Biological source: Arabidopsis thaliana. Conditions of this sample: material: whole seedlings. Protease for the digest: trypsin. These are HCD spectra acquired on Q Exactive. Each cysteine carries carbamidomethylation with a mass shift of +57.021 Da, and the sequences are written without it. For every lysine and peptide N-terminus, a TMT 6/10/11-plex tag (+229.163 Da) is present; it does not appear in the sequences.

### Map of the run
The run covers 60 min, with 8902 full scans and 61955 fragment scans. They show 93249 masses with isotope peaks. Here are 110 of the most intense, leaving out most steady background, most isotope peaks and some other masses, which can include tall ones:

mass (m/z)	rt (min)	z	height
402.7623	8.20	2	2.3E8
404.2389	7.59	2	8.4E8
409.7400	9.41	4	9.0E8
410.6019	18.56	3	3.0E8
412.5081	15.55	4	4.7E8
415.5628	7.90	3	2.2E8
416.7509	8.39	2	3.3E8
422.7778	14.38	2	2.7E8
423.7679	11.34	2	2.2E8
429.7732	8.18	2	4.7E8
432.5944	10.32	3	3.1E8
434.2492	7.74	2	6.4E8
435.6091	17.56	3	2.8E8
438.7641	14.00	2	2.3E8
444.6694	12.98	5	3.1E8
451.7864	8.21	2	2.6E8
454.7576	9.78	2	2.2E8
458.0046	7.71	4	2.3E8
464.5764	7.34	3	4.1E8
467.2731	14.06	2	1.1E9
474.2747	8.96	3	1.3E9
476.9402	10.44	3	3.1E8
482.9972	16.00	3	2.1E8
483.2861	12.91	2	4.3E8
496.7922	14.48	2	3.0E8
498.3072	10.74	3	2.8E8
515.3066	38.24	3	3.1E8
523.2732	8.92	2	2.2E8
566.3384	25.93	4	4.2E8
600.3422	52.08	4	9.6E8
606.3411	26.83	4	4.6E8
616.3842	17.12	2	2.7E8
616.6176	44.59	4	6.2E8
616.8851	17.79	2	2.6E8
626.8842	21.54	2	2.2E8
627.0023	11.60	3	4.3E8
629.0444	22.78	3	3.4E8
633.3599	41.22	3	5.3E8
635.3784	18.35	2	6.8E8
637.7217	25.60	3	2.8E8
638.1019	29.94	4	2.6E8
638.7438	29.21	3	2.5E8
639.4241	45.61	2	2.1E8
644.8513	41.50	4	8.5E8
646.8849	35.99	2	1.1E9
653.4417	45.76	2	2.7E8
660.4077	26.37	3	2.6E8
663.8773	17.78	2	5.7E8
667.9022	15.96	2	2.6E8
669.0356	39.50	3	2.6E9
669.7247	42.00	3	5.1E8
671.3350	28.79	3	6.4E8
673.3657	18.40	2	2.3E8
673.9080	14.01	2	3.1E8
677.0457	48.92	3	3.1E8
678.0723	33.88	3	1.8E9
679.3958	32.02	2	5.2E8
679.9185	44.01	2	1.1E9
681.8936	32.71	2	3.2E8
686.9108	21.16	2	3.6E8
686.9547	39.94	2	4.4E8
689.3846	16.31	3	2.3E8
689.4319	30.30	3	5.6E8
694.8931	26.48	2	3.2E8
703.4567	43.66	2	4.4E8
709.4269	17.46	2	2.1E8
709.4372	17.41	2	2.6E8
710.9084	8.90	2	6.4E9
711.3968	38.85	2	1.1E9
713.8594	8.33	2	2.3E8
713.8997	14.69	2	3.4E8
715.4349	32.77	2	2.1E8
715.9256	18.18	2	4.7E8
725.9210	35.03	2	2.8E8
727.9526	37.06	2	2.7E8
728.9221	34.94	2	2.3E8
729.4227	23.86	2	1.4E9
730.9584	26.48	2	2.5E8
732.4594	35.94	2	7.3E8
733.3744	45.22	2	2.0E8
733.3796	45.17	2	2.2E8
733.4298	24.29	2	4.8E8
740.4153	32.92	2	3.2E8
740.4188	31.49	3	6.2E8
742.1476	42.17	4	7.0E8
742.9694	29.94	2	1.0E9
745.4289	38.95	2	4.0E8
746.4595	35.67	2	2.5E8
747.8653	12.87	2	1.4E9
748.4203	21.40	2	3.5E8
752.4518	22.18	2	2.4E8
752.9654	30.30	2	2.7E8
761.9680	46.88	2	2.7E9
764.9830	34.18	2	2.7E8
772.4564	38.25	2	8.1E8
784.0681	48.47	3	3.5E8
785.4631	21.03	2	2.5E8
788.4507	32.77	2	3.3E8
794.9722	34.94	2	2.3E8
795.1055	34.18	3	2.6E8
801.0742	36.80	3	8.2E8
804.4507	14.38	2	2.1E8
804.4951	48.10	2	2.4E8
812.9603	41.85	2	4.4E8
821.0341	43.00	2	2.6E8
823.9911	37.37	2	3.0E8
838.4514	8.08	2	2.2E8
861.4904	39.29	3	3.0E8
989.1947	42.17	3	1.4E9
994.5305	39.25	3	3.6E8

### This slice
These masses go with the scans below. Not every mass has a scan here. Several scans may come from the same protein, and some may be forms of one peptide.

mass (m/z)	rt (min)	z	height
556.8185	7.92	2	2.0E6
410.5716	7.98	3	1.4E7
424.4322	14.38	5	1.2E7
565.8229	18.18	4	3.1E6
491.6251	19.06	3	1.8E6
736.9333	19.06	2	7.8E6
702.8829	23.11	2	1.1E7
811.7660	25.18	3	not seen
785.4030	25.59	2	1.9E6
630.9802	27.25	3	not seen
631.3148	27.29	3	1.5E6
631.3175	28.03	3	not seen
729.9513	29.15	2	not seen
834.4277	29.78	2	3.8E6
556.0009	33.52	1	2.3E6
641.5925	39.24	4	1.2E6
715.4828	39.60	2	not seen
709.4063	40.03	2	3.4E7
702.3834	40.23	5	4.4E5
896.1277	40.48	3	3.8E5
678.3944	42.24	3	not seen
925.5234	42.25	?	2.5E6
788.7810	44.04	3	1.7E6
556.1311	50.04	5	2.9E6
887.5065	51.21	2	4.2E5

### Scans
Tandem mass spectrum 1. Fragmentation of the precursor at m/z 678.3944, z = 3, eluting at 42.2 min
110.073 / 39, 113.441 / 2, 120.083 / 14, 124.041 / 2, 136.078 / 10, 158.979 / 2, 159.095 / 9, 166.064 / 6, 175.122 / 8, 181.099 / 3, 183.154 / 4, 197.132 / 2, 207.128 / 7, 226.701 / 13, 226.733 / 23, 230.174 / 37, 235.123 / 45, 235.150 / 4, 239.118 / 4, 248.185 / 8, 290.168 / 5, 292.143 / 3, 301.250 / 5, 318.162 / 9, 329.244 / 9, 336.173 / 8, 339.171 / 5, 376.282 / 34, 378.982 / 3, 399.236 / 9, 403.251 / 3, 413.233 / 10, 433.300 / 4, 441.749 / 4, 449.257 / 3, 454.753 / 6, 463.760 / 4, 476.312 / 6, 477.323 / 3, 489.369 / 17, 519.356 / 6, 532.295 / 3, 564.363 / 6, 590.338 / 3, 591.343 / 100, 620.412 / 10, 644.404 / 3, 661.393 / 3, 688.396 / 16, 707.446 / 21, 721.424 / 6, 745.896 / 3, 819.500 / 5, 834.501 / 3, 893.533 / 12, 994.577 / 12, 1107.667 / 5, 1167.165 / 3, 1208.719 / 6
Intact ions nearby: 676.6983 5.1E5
Ranked matches:
#1 VFDPHTITWSMLK (confident)
Source protein: Acyl-CoA-binding domain-containing protein 4 (ACBP4, Q9MA55)
What each peak is: 110.073 = imm H, 120.083 = imm F, 159.095 = imm W, 207.128 = int. PH-CO, 230.174 = intact tag, 235.123 = int. PH, 239.118 = int. HT, 301.250 = a(1)+, 318.162 = int. PHT-H2O, 329.244 = b(1)+, 336.173 = int. PHT, 376.282 = y(1)+, 413.233 = b(5)++, 449.257 = int. PHTI, 454.753 = b(6)-H2O++, 463.760 = b(6)++, 476.312 = b(2)+, 477.323 = b(2)+ isotope, 489.369 = y(2)+, 591.343 = b(3)+, 620.412 = y(3)+, 688.396 = b(4)+, 707.446 = y(4)+, 893.533 = y(5)+, 994.577 = y(6)+, 1107.667 = y(7)+, 1208.719 = y(8)+

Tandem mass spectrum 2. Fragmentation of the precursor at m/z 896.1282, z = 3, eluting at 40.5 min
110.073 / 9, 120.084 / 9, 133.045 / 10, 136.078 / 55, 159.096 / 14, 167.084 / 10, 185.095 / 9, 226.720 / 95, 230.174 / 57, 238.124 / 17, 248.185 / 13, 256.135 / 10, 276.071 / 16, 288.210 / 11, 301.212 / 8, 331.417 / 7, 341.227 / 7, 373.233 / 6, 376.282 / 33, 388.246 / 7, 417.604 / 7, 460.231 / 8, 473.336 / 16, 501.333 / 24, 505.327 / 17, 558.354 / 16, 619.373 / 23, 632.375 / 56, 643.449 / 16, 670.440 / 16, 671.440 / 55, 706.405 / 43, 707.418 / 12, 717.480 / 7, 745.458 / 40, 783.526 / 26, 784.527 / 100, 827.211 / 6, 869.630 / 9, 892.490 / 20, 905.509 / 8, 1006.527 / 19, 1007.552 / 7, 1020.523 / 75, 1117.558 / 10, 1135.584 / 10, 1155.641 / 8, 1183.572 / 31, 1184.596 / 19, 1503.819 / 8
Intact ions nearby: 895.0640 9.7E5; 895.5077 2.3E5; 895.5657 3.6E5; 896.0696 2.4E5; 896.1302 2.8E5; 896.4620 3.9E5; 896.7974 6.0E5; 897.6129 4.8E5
Ranked matches:
#1 ASIMICDYPSAIENWSNEK (confident)
Source protein: Valine--tRNA ligase, mitochondrial 1 (TWN2, P93736)
What each peak is: 133.045 = imm C(cam), 136.078 = imm Y, 159.096 = imm W, 167.084 = int. PS-H2O, 185.095 = int. PS, 230.174 = intact tag, 238.124 = int. PSA-H2O, 256.135 = int. PSA, 276.071 = int. CD, 301.212 = b(1)+, 376.282 = y(1)+, 388.246 = b(2)+, 473.336 = a(3)+, 501.333 = b(3)+, 505.327 = y(2)+, 619.373 = y(3)+, 632.375 = b(4)+, 706.405 = y(4)+, 707.418 = y(4)+ isotope, 745.458 = b(5)+, 892.490 = y(5)+, 1006.527 = y(6)+, 1020.523 = b(7)+, 1117.558 = y(7)-H2O+, 1135.584 = y(7)+

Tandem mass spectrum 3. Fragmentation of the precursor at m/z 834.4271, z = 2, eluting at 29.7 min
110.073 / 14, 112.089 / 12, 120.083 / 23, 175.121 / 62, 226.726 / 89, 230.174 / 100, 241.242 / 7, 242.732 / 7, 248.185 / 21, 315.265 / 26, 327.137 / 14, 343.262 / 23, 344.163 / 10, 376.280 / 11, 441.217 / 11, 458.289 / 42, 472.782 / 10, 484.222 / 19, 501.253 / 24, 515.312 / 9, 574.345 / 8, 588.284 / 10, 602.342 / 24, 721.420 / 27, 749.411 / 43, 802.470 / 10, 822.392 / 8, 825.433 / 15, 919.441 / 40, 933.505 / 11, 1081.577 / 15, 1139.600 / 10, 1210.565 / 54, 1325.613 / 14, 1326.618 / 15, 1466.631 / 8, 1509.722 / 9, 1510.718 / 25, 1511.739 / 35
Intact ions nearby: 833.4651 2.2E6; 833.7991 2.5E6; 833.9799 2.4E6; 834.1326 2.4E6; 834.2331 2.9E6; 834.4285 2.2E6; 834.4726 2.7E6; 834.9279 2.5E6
Ranked matches:
#1 IDGSFPSFSPGGDR (confident)
Source protein: DPP6 N-terminal domain-like protein (C24_LOCUS2217, A0A5S9VGT3)
What each peak is: 112.089 = imm R-NH3, 120.083 = imm F, 175.121 = y(1)+, 230.174 = intact tag, 315.265 = a(1)+, 327.137 = int. PGGD, 343.262 = b(1)+, 458.289 = b(2)+, 484.222 = y(5)-NH3+, 501.253 = y(5)+, 515.312 = b(3)+, 574.345 = a(4)+, 588.284 = y(6)+, 602.342 = b(4)+, 721.420 = a(5)+, 749.411 = b(5)+, 822.392 = y(8)+, 825.433 = p-H2O++, 919.441 = y(9)+, 933.505 = b(7)+, 1210.565 = y(12)+, 1325.613 = y(13)+, 1326.618 = y(13)+ isotope

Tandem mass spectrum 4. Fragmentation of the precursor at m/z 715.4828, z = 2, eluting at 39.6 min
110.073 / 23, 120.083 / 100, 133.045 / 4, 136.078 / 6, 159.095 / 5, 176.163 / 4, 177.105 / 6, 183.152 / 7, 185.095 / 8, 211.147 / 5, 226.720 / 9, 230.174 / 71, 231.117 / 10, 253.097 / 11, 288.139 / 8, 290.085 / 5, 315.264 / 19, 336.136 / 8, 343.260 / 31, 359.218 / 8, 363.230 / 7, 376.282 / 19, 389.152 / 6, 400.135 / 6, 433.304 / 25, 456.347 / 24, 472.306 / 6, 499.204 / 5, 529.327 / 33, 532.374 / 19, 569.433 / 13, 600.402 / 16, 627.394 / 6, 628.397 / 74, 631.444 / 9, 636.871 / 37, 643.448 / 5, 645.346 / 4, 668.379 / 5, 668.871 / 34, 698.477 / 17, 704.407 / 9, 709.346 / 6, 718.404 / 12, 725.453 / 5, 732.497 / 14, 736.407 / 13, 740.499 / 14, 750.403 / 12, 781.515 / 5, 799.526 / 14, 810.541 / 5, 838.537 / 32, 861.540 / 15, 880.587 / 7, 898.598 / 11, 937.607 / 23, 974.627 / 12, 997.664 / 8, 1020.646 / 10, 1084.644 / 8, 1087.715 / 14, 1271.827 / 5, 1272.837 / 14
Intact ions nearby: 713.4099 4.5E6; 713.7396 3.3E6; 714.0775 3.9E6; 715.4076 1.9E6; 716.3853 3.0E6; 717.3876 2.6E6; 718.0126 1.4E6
Ranked matches:
#1 ILLETVVGK (confident)
Source protein: Insulin-degrading enzyme-like 1, peroxisomal (PXM16, O22941)
What each peak is: 230.174 = intact tag, 315.264 = a(1)+, 343.260 = b(1)+, 376.282 = y(1)+, 433.304 = y(2)+, 456.347 = b(2)+, 532.374 = y(3)+, 569.433 = b(3)+, 631.444 = y(4)+, 698.477 = b(4)+, 732.497 = y(5)+, 781.515 = b(5)-H2O+, 799.526 = b(5)+, 861.540 = y(6)+, 880.587 = b(6)-H2O+, 898.598 = b(6)+, 974.627 = y(7)+, 997.664 = b(7)+, 1087.715 = y(8)+

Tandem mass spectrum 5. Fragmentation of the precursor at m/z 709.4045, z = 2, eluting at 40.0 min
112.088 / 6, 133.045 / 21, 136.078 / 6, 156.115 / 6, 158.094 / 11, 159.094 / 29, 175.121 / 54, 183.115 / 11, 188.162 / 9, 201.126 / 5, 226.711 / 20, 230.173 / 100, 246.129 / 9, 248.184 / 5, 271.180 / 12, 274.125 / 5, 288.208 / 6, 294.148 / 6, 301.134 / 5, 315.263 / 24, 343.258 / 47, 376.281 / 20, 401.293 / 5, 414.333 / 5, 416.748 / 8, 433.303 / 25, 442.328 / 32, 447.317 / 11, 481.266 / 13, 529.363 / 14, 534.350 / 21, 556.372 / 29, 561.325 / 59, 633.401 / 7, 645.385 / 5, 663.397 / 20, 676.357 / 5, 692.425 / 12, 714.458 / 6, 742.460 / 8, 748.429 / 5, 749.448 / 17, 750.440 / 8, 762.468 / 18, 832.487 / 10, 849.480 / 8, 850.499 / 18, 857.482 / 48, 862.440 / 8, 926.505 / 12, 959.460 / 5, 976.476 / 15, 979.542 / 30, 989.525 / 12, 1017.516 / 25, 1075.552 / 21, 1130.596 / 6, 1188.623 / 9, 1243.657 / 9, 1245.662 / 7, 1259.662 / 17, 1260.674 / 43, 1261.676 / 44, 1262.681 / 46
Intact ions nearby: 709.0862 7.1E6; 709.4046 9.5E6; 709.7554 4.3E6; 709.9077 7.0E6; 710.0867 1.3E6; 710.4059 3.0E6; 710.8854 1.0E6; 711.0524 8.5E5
Ranked matches:
#1 LVNWDCILR (confident)
Source protein: Valine--tRNA ligase, mitochondrial 1 (TWN2, P93736)
What each peak is: 112.088 = imm R-NH3, 133.045 = imm C(cam), 158.094 = y(1)-NH3+, 159.094 = imm W, 175.121 = y(1)+, 230.173 = intact tag, 246.129 = int. CI-CO, 271.180 = y(2)-NH3+, 274.125 = int. CI, 288.208 = y(2)+, 301.134 = int. NW, 315.263 = a(1)+, 343.258 = b(1)+, 401.293 = y(3)+, 414.333 = a(2)+, 442.328 = b(2)+, 556.372 = b(3)+, 561.325 = y(4)+, 676.357 = y(5)+, 714.458 = a(4)+, 742.460 = b(4)+, 857.482 = b(5)+, 862.440 = y(6)+, 959.460 = y(7)-NH3+, 976.476 = y(7)+, 989.525 = a(6)+, 1017.516 = b(6)+, 1075.552 = y(8)+, 1130.596 = b(7)+
Probable co-eluting peptide: LVSYGTEVTAIVETGK/3 at m/z 709.09, with 376.281 = y(1)+, 433.303 = y(2)+, 529.363 = b(3)+, 534.350 = y(3)+, 663.397 = y(4)+, 692.425 = b(4)+, 749.448 = b(5)+, 762.468 = y(5)+, 850.499 = b(6)+, 979.542 = b(7)+

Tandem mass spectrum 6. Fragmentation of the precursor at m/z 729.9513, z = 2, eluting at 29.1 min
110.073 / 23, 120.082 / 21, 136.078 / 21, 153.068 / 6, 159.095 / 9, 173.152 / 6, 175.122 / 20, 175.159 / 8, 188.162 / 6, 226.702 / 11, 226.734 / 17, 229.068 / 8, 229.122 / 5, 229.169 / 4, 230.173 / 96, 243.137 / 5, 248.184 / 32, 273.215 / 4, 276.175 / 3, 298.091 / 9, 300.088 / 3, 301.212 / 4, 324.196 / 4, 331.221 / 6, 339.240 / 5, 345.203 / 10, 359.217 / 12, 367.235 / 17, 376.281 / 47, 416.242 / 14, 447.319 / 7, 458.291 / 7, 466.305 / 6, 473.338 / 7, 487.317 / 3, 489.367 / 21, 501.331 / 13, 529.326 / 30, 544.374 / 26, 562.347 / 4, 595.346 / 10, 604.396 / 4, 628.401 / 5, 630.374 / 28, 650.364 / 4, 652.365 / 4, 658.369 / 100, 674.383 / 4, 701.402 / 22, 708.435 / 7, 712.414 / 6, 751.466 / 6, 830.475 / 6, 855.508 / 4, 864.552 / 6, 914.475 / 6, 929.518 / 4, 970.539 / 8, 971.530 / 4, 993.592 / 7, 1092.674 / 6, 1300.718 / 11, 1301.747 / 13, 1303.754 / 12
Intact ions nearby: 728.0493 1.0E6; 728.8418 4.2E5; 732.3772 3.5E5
Ranked matches:
#1 HVELFDLK (confident)
Source protein: DPP6 N-terminal domain-like protein (C24_LOCUS2217, A0A5S9VGT3)
What each peak is: 110.073 = imm H, 120.082 = imm F, 230.173 = intact tag, 339.240 = a(1)+, 367.235 = b(1)+, 376.281 = y(1)+, 466.305 = b(2)+, 489.367 = y(2)+, 595.346 = b(3)+, 604.396 = y(3)+, 708.435 = b(4)+, 751.466 = y(4)+, 855.508 = b(5)+, 864.552 = y(5)+, 970.539 = b(6)+, 971.530 = b(6)+ isotope, 993.592 = y(6)+, 1092.674 = y(7)+

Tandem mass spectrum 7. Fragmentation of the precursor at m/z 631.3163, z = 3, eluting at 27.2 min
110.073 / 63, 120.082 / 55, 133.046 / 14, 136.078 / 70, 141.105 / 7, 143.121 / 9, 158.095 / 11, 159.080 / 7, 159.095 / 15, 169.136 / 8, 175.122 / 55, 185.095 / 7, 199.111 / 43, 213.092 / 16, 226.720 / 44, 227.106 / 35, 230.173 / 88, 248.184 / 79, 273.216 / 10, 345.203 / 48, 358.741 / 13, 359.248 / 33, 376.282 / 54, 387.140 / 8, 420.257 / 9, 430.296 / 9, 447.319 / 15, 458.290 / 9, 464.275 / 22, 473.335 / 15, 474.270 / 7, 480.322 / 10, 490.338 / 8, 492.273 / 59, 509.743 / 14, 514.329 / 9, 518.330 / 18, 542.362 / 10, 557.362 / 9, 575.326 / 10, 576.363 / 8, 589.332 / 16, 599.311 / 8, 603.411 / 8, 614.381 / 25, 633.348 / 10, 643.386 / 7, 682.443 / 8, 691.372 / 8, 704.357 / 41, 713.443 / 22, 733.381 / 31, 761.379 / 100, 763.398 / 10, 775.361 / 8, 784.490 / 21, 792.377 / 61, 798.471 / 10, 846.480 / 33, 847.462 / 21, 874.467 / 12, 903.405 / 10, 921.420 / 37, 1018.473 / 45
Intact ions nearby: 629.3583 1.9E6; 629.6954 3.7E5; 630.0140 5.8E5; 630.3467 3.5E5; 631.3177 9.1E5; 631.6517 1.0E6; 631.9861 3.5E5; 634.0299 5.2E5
Ranked matches:
#1 DFPN[+0.9840]GIPECGTDALR (confident)
Source protein: Valine--tRNA ligase, mitochondrial 1 (TWN2, P93736)
What each peak is: 120.082 = imm F, 133.046 = imm C(cam), 158.095 = y(1)-NH3+, 159.080 = int. GT, 175.122 = y(1)+, 185.095 = int. PN[+0.9840]-CO, 199.111 = int. PE-CO, 213.092 = int. PN[+0.9840], 227.106 = int. PE, 230.173 = intact tag, 345.203 = b(1)+, 359.248 = y(3)+, 387.140 = int. PEC, 464.275 = a(2)+, 474.270 = y(4)+, 492.273 = b(2)+, 509.743 = y(9)++, 575.326 = y(5)+, 589.332 = b(3)+, 704.357 = b(4)+, 733.381 = a(5)+, 761.379 = b(5)+, 775.361 = y(7)-NH3+, 792.377 = y(7)+, 846.480 = a(6)+, 874.467 = b(6)+, 903.405 = y(8)-H2O+, 921.420 = y(8)+, 1018.473 = y(9)+

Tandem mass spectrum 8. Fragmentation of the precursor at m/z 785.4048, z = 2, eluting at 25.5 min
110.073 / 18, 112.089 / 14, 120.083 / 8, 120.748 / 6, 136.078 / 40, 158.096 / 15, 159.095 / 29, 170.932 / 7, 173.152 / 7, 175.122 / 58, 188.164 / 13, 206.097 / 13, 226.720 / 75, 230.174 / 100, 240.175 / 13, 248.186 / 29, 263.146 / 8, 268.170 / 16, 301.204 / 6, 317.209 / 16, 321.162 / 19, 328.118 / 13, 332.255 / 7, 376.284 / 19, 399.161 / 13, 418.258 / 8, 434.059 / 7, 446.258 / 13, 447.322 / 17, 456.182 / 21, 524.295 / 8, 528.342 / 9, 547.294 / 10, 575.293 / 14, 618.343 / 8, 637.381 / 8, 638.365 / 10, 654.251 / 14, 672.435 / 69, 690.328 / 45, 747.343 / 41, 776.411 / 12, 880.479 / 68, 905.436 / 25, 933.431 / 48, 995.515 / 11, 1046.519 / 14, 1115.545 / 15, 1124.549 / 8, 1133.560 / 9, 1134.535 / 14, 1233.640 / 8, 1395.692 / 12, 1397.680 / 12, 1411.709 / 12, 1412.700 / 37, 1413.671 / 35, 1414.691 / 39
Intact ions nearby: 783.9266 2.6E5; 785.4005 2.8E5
Ranked matches:
#1 SEEDGWISVYR (confident)
Source protein: DPP6 N-terminal domain-like protein (C24_LOCUS2217, A0A5S9VGT3)
What each peak is: 112.089 = imm R-NH3, 136.078 = imm Y, 158.096 = y(1)-NH3+, 159.095 = imm W, 175.122 = y(1)+, 230.174 = intact tag, 317.209 = b(1)+, 321.162 = y(2)-NH3+, 418.258 = a(2)+, 446.258 = b(2)+, 524.295 = y(4)+, 547.294 = a(3)+, 575.293 = b(3)+, 637.381 = y(5)+, 690.328 = b(4)+, 747.343 = b(5)+, 776.411 = p-H2O++, 880.479 = y(7)+, 905.436 = a(6)+, 933.431 = b(6)+, 995.515 = y(8)+, 1046.519 = b(7)+, 1115.545 = b(8)-H2O+, 1124.549 = y(9)+, 1133.560 = b(8)+, 1395.692 = b(10)+

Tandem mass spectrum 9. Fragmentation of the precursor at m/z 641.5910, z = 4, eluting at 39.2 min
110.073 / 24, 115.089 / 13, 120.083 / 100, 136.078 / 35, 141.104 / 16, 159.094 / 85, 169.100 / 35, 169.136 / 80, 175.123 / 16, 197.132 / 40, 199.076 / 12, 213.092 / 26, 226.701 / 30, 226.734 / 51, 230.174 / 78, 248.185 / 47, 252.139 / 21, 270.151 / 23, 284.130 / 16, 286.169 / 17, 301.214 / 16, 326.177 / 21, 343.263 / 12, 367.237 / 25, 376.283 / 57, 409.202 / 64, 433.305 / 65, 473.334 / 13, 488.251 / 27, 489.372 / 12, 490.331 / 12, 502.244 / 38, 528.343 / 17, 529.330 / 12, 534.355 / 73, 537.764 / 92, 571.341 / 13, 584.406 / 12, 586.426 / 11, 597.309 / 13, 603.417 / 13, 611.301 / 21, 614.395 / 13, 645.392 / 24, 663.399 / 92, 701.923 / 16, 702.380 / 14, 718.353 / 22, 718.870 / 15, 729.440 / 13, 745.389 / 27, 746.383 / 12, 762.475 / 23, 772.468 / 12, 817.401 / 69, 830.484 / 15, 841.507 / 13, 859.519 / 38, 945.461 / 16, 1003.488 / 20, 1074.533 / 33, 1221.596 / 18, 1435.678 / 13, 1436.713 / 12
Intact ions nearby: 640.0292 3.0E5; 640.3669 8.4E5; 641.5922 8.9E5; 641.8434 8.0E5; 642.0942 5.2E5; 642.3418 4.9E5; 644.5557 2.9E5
Ranked matches:
#1 HFGMDWAFVDPATPVETGK (confident)
Source protein: UPF0548 protein At2g17695 (At2g17695, Q8GXB1)
What each peak is: 110.073 = imm H, 120.083 = imm F, 141.104 = int. PA-CO, 159.094 = imm W, 169.100 = int. PA, 169.136 = int. PV-CO, 197.132 = int. PV, 213.092 = int. DP, 230.174 = intact tag, 252.139 = int. PAT-H2O, 270.151 = int. PAT, 284.130 = int. DPA, 286.169 = b(3)++, 326.177 = int. PVE, 367.237 = b(1)+, 376.283 = y(1)+, 409.202 = b(5)++, 433.305 = y(2)+, 502.244 = b(6)++, 534.355 = y(3)+, 537.764 = b(7)++, 571.341 = b(3)+, 611.301 = b(8)++, 645.392 = y(4)-H2O+, 663.399 = y(4)+, 702.380 = b(4)+, 718.353 = b(10)++, 762.475 = y(5)+, 817.401 = b(5)+, 841.507 = y(6)-H2O+, 859.519 = y(6)+, 1003.488 = b(6)+, 1074.533 = b(7)+, 1221.596 = b(8)+, 1435.678 = b(10)+

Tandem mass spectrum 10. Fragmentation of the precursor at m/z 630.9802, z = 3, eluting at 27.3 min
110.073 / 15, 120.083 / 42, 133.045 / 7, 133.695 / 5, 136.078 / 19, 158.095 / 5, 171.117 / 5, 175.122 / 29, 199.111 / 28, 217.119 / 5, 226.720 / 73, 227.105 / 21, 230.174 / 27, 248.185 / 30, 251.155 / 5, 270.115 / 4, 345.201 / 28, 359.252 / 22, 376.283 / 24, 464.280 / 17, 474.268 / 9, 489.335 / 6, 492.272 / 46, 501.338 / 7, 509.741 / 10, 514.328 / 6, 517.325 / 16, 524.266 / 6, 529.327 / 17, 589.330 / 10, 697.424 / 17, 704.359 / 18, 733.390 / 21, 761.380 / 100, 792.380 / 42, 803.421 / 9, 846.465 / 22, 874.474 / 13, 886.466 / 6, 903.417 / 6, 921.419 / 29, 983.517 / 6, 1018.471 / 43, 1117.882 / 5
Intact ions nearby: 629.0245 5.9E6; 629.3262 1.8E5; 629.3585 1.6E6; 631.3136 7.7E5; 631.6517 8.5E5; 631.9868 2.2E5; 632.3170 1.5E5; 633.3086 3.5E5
Against scan 7, the neutral mass is about 1.01 Da lighter. Recurring here: that scan's b(3)+, y(1)+, y(3)+, y(4)+, y(7)+, y(8)+, y(9)+ and y(9)++.
Ranked matches:
#1 DFPNGIPECGTDALR (probable)
Source protein: Valine--tRNA ligase, mitochondrial 1 (TWN2, P93736)
What each peak is: 120.083 = imm F, 133.045 = imm C(cam), 158.095 = y(1)-NH3+, 175.122 = y(1)+, 230.174 = intact tag, 345.201 = b(1)+, 359.252 = y(3)+, 464.280 = a(2)+, 474.268 = y(4)+, 492.272 = b(2)+, 509.741 = y(9)++, 589.330 = b(3)+, 792.380 = y(7)+, 903.417 = y(8)-H2O+, 921.419 = y(8)+, 1018.471 = y(9)+

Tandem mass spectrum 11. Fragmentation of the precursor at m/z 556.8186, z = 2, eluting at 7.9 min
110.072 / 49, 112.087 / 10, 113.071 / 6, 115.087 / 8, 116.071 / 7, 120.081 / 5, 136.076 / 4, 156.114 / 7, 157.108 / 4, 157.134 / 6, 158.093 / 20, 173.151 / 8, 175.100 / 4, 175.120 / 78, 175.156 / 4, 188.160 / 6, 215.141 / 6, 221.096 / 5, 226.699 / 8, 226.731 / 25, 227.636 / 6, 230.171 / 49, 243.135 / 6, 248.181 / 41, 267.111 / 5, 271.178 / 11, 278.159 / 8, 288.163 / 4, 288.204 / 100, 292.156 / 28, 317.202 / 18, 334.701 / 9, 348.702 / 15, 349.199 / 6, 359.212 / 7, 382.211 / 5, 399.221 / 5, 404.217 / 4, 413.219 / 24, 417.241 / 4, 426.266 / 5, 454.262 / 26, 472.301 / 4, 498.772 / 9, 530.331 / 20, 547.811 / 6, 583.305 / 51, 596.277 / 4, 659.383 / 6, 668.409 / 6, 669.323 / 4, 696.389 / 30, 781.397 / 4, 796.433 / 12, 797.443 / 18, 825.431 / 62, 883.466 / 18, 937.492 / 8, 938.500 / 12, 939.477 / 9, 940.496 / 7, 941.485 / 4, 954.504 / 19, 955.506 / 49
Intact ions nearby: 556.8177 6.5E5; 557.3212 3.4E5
Ranked matches:
#1 SHELEIR (probable)
Source protein: Valine--tRNA ligase, mitochondrial 1 (TWN2, P93736)
What each peak is: 110.072 = imm H, 112.087 = imm R-NH3, 157.108 = y(1)-H2O+, 158.093 = y(1)-NH3+, 175.120 = y(1)+, 215.141 = int. EL-CO, 230.171 = intact tag, 243.135 = int. EL, 267.111 = int. HE, 271.178 = y(2)-NH3+, 288.204 = y(2)+, 317.202 = b(1)+, 348.702 = b(4)++, 349.199 = b(4)++ isotope, 404.217 = b(5)-H2O++, 413.219 = b(5)++, 426.266 = a(2)+, 454.262 = b(2)+, 530.331 = y(4)+, 547.811 = p-H2O++, 583.305 = b(3)+, 696.389 = b(4)+, 796.433 = y(6)+, 797.443 = a(5)+, 825.431 = b(5)+

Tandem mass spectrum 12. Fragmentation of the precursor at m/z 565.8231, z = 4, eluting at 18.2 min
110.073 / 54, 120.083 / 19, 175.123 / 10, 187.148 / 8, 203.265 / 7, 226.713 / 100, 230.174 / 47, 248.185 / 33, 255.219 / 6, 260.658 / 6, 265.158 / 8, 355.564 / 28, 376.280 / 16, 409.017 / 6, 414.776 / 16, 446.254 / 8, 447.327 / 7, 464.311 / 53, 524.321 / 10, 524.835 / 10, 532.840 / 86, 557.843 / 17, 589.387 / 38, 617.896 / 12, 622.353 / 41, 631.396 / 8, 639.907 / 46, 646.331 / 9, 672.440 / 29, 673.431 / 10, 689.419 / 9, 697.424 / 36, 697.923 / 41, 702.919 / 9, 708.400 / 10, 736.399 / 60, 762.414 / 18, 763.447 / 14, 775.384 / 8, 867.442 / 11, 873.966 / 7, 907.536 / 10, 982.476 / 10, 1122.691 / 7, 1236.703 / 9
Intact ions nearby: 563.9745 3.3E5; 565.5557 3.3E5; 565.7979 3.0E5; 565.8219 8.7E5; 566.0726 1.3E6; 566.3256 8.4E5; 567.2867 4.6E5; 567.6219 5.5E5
Ranked matches:
#1 FSTGNMDTLHVRPQAK (confident)
Source protein: Insulin-degrading enzyme-like 1, peroxisomal (PXM16, O22941)
What each peak is: 110.073 = imm H, 120.083 = imm F, 230.174 = intact tag, 355.564 = y(7)+++, 376.280 = y(1)+, 414.776 = y(5)++, 447.327 = y(2)+, 464.311 = y(6)++, 532.840 = y(7)++, 589.387 = y(8)++, 622.353 = b(4)+, 631.396 = y(9)-NH3++, 639.907 = y(9)++, 672.440 = y(4)+, 697.424 = y(10)++, 697.923 = y(10)++ isotope, 708.400 = a(5)+, 736.399 = b(5)+, 867.442 = b(6)+, 982.476 = b(7)+

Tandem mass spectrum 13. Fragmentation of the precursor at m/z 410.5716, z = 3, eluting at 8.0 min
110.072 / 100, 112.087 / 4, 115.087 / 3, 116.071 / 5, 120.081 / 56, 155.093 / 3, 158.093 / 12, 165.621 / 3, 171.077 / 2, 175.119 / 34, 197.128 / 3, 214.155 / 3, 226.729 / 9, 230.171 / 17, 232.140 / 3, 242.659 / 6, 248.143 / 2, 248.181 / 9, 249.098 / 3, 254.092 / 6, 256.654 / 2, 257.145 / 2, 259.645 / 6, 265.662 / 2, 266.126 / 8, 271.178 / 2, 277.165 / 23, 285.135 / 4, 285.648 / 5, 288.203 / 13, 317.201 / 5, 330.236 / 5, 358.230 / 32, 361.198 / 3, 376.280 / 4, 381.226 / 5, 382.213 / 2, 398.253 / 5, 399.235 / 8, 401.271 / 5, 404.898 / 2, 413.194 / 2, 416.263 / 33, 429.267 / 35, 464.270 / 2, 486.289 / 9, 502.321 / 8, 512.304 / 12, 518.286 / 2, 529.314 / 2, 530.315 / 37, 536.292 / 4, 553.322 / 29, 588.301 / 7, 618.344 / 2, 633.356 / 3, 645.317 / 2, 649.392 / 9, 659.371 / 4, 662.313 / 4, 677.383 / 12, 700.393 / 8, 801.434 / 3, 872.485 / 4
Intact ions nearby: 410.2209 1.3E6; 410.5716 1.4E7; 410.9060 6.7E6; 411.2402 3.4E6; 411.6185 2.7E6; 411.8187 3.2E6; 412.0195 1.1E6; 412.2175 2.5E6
Ranked matches:
#1 QATFHQLR (probable)
Source protein: Insulin-degrading enzyme-like 1, peroxisomal (PXM16, O22941)
What each peak is: 110.072 = imm H, 112.087 = imm R-NH3, 120.081 = imm F, 158.093 = y(1)-NH3+, 175.119 = y(1)+, 230.171 = intact tag, 257.145 = int. FH-CO, 266.126 = int. HQ, 271.178 = y(2)-NH3+, 277.165 = y(4)++, 285.135 = int. FH, 288.203 = y(2)+, 330.236 = a(1)+, 358.230 = b(1)+, 398.253 = y(3)-H2O+, 399.235 = y(3)-NH3+, 401.271 = a(2)+, 404.898 = p-NH3+++, 413.194 = int. FHQ, 416.263 = y(3)+, 429.267 = b(2)+, 502.321 = a(3)+, 512.304 = b(3)-H2O+, 530.315 = b(3)+, 536.292 = y(4)-NH3+, 553.322 = y(4)+, 649.392 = a(4)+, 659.371 = b(4)-H2O+, 677.383 = b(4)+, 700.393 = y(5)+, 801.434 = y(6)+, 872.485 = y(7)+

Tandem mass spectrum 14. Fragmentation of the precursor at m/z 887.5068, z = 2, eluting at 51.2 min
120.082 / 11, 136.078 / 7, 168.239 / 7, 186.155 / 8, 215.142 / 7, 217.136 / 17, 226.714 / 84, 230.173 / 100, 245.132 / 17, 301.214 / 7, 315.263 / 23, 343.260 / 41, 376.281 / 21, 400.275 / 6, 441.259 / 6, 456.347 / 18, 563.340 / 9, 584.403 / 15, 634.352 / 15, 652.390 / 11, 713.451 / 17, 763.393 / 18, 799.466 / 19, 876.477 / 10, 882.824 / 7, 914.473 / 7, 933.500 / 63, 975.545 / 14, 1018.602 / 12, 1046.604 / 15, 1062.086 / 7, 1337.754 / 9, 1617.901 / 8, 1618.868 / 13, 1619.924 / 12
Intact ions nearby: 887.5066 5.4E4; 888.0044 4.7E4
Ranked matches:
#1 ILQEFDFFEK (confident)
Source protein: Valine--tRNA ligase, mitochondrial 1 (TWN2, P93736)
What each peak is: 120.082 = imm F, 230.173 = intact tag, 315.263 = a(1)+, 343.260 = b(1)+, 376.281 = y(1)+, 456.347 = b(2)+, 584.403 = b(3)+, 652.390 = y(3)+, 713.451 = b(4)+, 799.466 = y(4)+, 975.545 = b(6)+

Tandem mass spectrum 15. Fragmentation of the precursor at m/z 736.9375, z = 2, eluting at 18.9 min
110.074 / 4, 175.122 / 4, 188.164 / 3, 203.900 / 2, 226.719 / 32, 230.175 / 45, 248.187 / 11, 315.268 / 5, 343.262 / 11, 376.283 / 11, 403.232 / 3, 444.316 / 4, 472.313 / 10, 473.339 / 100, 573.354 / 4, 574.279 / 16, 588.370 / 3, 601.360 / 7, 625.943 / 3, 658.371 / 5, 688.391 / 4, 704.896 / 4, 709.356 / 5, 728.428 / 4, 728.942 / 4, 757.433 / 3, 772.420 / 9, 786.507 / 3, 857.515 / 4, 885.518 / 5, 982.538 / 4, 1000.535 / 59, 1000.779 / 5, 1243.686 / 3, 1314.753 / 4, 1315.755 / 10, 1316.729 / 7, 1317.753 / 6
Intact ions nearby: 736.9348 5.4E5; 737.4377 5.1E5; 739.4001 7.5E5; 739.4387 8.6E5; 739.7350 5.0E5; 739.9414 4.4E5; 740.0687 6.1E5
Ranked matches:
#1 LEEGNLDPK (confident)
Source protein: Valine--tRNA ligase, mitochondrial 1 (TWN2, P93736)
What each peak is: 230.175 = intact tag, 315.268 = a(1)+, 343.262 = b(1)+, 376.283 = y(1)+, 444.316 = a(2)+, 472.313 = b(2)+, 473.339 = y(2)+, 573.354 = a(3)+, 588.370 = y(3)+, 601.360 = b(3)+, 658.371 = b(4)+, 728.428 = p-NH3++, 728.942 = p-NH3++ isotope, 772.420 = b(5)+, 857.515 = a(6)+, 885.518 = b(6)+, 982.538 = b(7)-H2O+, 1000.535 = b(7)+

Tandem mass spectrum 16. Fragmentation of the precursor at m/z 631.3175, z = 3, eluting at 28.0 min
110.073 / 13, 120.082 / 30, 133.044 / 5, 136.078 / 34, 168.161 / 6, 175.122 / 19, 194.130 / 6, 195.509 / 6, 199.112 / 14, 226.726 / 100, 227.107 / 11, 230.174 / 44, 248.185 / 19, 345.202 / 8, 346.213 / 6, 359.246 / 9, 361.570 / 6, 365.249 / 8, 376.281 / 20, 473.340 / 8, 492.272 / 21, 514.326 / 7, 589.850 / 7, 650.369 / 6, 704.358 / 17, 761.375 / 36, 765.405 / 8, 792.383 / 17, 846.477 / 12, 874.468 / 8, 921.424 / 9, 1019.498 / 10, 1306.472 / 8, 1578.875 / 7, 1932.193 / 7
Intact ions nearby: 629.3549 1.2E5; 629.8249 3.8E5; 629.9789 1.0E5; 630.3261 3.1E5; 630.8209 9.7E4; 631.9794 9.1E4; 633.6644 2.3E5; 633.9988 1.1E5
Same precursor as scan 7. Recurring here: that scan's b(2)+, b(4)+, b(5)+, b(6)+, y(1)+, y(3)+, y(7)+ and y(8)+.
Ranked matches:
#1 DFPN[+0.9840]GIPECGTDALR (confident)
Source protein: Valine--tRNA ligase, mitochondrial 1 (TWN2, P93736)
What each peak is: 120.082 = imm F, 133.044 = imm C(cam), 175.122 = y(1)+, 230.174 = intact tag, 345.202 = b(1)+, 359.246 = y(3)+, 492.272 = b(2)+, 704.358 = b(4)+, 761.375 = b(5)+, 792.383 = y(7)+, 846.477 = a(6)+, 874.468 = b(6)+, 921.424 = y(8)+

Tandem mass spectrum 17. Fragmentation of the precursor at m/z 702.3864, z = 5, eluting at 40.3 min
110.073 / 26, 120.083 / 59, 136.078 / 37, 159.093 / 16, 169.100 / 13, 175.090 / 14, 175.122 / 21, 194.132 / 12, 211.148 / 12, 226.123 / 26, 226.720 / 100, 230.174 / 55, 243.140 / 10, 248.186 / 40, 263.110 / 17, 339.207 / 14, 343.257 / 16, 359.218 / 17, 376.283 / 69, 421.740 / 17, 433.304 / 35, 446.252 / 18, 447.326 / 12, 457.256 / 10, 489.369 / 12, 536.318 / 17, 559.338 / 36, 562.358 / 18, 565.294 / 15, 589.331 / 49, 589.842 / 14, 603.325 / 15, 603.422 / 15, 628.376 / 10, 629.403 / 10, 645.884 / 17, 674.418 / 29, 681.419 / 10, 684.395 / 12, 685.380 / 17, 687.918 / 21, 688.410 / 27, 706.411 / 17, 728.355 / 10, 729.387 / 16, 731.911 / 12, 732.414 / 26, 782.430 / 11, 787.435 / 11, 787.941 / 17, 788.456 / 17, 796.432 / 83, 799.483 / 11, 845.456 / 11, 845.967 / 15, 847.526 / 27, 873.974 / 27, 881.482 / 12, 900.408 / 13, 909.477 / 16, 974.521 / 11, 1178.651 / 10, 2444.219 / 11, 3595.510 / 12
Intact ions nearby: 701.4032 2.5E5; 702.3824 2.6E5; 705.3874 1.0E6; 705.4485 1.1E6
Ranked matches: unknown

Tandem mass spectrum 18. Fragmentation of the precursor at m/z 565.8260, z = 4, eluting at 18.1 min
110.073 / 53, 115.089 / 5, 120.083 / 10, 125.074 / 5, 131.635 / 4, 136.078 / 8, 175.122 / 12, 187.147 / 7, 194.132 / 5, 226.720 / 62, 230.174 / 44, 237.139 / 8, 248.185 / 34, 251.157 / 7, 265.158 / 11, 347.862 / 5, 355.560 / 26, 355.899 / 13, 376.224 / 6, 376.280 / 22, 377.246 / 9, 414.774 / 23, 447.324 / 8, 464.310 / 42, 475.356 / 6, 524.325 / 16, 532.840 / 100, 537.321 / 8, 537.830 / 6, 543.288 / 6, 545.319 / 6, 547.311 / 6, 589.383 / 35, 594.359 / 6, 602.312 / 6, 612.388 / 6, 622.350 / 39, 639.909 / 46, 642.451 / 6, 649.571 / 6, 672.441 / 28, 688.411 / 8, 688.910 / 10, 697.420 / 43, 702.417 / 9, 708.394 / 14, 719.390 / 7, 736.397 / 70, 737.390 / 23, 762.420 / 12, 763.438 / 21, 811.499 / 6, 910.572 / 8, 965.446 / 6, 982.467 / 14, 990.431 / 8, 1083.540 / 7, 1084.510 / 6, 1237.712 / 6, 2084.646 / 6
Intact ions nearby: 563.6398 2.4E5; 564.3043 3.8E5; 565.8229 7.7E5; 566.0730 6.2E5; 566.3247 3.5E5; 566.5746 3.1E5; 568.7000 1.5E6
The same precursor as scan 12 and at about the same time. Shared peaks include scan 12's y(4)+, y(5)++, y(6)++, y(7)++, y(7)+++, y(8)++, y(9)++ and y(10)++.
Ranked matches:
#1 FSTGNMDTLHVRPQAK (confident)
Source protein: Insulin-degrading enzyme-like 1, peroxisomal (PXM16, O22941)
What each peak is: 110.073 = imm H, 120.083 = imm F, 230.174 = intact tag, 237.139 = int. HV, 251.157 = int. LH, 355.560 = y(7)+++, 355.899 = y(7)+++ isotope, 376.280 = y(1)+, 377.246 = b(1)+, 414.774 = y(5)++, 447.324 = y(2)+, 464.310 = y(6)++, 524.325 = y(7)-NH3++, 532.840 = y(7)++, 547.311 = b(3)-H2O+, 589.383 = y(8)++, 594.359 = a(4)+, 622.350 = b(4)+, 639.909 = y(9)++, 672.441 = y(4)+, 688.411 = y(10)-H2O++, 688.910 = y(10)-NH3++, 697.420 = y(10)++, 708.394 = a(5)+, 736.397 = b(5)+, 737.390 = b(5)+ isotope, 910.572 = y(6)-NH3+, 965.446 = b(7)-NH3+, 982.467 = b(7)+

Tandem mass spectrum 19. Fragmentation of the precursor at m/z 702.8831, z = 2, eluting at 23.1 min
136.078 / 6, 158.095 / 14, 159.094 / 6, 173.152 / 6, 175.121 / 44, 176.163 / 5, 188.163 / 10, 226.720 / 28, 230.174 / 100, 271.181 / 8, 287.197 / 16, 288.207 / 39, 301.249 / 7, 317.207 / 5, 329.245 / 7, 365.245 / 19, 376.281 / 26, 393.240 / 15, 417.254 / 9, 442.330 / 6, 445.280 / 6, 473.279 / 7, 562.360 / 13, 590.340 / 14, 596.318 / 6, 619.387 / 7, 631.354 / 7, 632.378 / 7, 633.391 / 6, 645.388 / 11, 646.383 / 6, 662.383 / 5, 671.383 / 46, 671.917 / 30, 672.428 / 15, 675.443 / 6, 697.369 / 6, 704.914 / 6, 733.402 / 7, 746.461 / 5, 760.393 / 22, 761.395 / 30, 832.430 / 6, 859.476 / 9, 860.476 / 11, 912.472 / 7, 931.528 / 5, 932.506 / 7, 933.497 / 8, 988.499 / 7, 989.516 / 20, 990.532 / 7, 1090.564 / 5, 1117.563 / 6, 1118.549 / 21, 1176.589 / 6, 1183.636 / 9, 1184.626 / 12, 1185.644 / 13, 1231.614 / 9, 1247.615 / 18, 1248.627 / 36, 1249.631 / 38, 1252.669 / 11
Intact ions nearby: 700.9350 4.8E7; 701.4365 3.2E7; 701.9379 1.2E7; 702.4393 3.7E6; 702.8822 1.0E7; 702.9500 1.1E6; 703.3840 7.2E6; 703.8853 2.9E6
Ranked matches:
#1 GWTGEVEELR (confident)
Source protein: DPP6 N-terminal domain-like protein (C24_LOCUS2217, A0A5S9VGT3)
What each peak is: 158.095 = y(1)-NH3+, 159.094 = imm W, 175.121 = y(1)+, 230.174 = intact tag, 271.181 = y(2)-NH3+, 287.197 = b(1)+, 288.207 = y(2)+, 417.254 = y(3)+, 445.280 = a(2)+, 473.279 = b(2)+, 631.354 = b(4)+, 760.393 = b(5)+, 859.476 = b(6)+, 988.499 = b(7)+, 1117.563 = b(8)+, 1118.549 = y(9)+

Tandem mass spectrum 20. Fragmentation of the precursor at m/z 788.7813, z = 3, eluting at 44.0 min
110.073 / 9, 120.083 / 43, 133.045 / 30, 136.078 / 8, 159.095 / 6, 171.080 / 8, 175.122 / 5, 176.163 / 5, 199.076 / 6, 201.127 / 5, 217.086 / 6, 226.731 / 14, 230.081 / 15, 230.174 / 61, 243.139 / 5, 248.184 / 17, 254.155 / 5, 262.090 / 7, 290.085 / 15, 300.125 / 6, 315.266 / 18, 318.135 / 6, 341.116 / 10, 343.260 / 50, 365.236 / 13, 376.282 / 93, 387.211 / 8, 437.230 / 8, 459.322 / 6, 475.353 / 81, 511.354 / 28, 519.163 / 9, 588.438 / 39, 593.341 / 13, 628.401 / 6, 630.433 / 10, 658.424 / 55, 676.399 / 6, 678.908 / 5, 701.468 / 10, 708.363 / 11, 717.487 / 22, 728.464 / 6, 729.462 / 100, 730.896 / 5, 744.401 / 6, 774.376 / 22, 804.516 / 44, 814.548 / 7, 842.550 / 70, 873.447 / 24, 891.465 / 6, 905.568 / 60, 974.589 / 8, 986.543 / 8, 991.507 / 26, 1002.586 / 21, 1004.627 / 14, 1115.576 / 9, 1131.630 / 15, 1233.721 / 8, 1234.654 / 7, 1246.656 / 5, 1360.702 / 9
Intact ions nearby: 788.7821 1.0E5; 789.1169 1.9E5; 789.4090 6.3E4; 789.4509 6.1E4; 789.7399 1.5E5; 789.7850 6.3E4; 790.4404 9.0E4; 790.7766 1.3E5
Ranked matches:
#1 LPAFALCEN[+0.9840]NVTSEIVK (likely)
#2 LPAFALCENN[+0.9840]VTSEIVK (unlikely)
Localization is not certain.
Source protein: Valine--tRNA ligase, mitochondrial 1 (TWN2, P93736)
What each peak is for the first candidate: 120.083 = imm F, 133.045 = imm C(cam), 199.076 = int. SE-H2O, 201.127 = int. VT, 217.086 = int. SE, 230.081 = int. N[+0.9840]N, 230.174 = intact tag, 243.139 = int. EI, 262.090 = int. CE-CO, 290.085 = int. CE, 300.125 = int. TSE-H2O, 315.266 = a(1)+, 318.135 = int. TSE, 343.260 = b(1)+, 376.282 = y(1)+, 387.211 = int. PAFA, 475.353 = y(2)+, 511.354 = b(3)+, 519.163 = int. CEN[+0.9840]N, 588.438 = y(3)+, 630.433 = a(4)+, 658.424 = b(4)+, 701.468 = a(5)+, 717.487 = y(4)+, 729.462 = b(5)+, 804.516 = y(5)+, 814.548 = a(6)+, 842.550 = b(6)+, 905.568 = y(6)+, 974.589 = a(7)+, 1002.586 = b(7)+, 1131.630 = b(8)+, 1233.721 = y(9)+, 1246.656 = b(9)+, 1360.702 = b(10)+

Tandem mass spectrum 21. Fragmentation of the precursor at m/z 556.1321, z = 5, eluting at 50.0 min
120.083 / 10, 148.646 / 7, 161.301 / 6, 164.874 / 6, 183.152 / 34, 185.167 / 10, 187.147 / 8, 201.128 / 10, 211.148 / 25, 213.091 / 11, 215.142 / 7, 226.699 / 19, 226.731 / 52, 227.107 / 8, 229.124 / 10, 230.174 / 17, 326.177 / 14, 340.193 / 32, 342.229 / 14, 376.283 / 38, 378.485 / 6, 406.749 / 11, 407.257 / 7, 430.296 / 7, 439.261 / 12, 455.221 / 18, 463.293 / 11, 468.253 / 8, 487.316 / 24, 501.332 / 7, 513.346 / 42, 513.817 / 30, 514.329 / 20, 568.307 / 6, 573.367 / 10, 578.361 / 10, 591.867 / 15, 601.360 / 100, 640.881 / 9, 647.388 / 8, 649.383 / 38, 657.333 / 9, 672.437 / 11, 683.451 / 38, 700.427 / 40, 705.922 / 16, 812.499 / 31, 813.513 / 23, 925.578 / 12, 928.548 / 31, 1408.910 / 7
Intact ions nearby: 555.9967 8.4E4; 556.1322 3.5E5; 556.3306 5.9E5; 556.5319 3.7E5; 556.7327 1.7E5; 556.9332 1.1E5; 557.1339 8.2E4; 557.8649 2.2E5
Ranked matches:
#1 SLGNVIDPLEVIN[+0.9840]GVTLEGLHK (probable)
Source protein: Valine--tRNA ligase, mitochondrial 1 (TWN2, P93736)
What each peak is: 183.152 = int. PL-CO, 187.147 = int. TL-CO, 201.128 = int. VT, 211.148 = int. PL, 213.091 = int. DP, 215.142 = int. TL, 229.124 = int. ID, 230.174 = intact tag, 326.177 = int. IDP, 340.193 = int. PLE, 342.229 = y(4)++, 376.283 = y(1)+, 406.749 = y(5)++, 407.257 = y(5)++ isotope, 430.296 = b(2)+, 439.261 = int. IDPL, 455.221 = int. DPLE, 463.293 = y(6)++, 487.316 = b(3)+, 513.346 = y(2)+, 513.817 = y(7)++, 573.367 = a(4)+, 591.867 = y(9)++, 601.360 = b(4)+, 640.881 = y(10)-NH3++, 649.383 = y(10)++, 672.437 = a(5)+, 683.451 = y(4)+, 700.427 = b(5)+, 705.922 = y(11)++, 812.499 = y(5)+, 813.513 = b(6)+, 925.578 = y(6)+, 928.548 = b(7)+

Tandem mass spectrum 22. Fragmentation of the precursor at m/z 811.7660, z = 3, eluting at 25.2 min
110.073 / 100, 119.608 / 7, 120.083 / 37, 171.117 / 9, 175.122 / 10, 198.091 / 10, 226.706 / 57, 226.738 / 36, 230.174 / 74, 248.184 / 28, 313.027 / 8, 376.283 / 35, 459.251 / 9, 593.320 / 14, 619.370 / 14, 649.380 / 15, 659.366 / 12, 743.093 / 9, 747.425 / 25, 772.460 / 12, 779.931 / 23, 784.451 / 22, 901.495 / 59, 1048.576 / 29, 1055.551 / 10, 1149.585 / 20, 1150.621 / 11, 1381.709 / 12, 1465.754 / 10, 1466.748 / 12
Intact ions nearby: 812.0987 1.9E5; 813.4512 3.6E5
Ranked matches:
#1 NDVTLEFHVDDTAGANEK (confident)
Source protein: FACT complex subunit SSRP1 (SSRP1, Q05153)
What each peak is: 110.073 = imm H, 120.083 = imm F, 230.174 = intact tag, 376.283 = y(1)+, 459.251 = b(2)+, 593.320 = b(8)++, 619.370 = y(3)+, 659.366 = b(4)+, 747.425 = y(5)+, 772.460 = b(5)+, 901.495 = b(6)+, 1048.576 = b(7)+, 1149.585 = y(9)+, 1381.709 = b(10)-H2O+

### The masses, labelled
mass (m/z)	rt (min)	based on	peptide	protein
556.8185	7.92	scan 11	SHELEIR	TWN2
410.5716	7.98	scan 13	QATFHQLR	PXM16
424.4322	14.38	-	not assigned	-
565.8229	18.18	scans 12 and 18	FSTGNMDTLHVRPQAK	PXM16
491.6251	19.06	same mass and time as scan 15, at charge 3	LEEGNLDPK	TWN2
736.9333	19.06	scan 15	LEEGNLDPK	TWN2
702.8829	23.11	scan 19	GWTGEVEELR	DPP6 N-terminal domain-like protein (A0A5S9VGT3)
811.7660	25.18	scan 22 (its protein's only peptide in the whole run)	NDVTLEFHVDDTAGANEK	SSRP1 (rests on one peptide)
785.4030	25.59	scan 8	SEEDGWISVYR	DPP6 N-terminal domain-like protein (A0A5S9VGT3)
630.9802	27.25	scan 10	DFPNGIPECGTDALR	TWN2
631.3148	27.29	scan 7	DFPN[+0.9840]GIPECGTDALR	TWN2
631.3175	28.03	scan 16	DFPN[+0.9840]GIPECGTDALR	TWN2
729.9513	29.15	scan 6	HVELFDLK	DPP6 N-terminal domain-like protein (A0A5S9VGT3)
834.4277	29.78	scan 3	IDGSFPSFSPGGDR	DPP6 N-terminal domain-like protein (A0A5S9VGT3)
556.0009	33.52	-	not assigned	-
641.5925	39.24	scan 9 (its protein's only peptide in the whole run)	HFGMDWAFVDPATPVETGK	At2g17695 (rests on one peptide)
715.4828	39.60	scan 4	ILLETVVGK	PXM16
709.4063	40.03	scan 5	LVNWDCILR	TWN2
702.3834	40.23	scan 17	not assigned	-
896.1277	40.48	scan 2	ASIMICDYPSAIENWSNEK	TWN2
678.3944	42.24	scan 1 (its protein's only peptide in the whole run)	VFDPHTITWSMLK	ACBP4 (rests on one peptide)
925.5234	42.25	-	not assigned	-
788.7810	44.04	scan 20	LPAFALCEN[+0.9840]NVTSEIVK (site uncertain)	TWN2
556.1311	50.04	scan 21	SLGNVIDPLEVIN[+0.9840]GVTLEGLHK	TWN2
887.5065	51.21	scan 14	ILQEFDFFEK	TWN2

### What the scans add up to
- Scans 2, 5, 7, 10, 11, 14, 15, 16, 20 and 21: 8 peptides of Valine--tRNA ligase, mitochondrial 1 (TWN2, P93736). These scans cover residues 307-315, 699-720, 722-730, 742-756, 920-938, 969-992 and 1084-1093 of its 1108 residues.
- Scans 3, 6, 8 and 19: 4 peptides of DPP6 N-terminal domain-like protein (C24_LOCUS2217, A0A5S9VGT3). These scans cover residues 232-241, 279-289, 341-348 and 411-424 of its 706 residues.
- Scans 4, 12, 13 and 18: 3 peptides of Insulin-degrading enzyme-like 1, peroxisomal (PXM16, O22941). These scans cover residues 179-194, 600-608 and 781-788 of its 970 residues.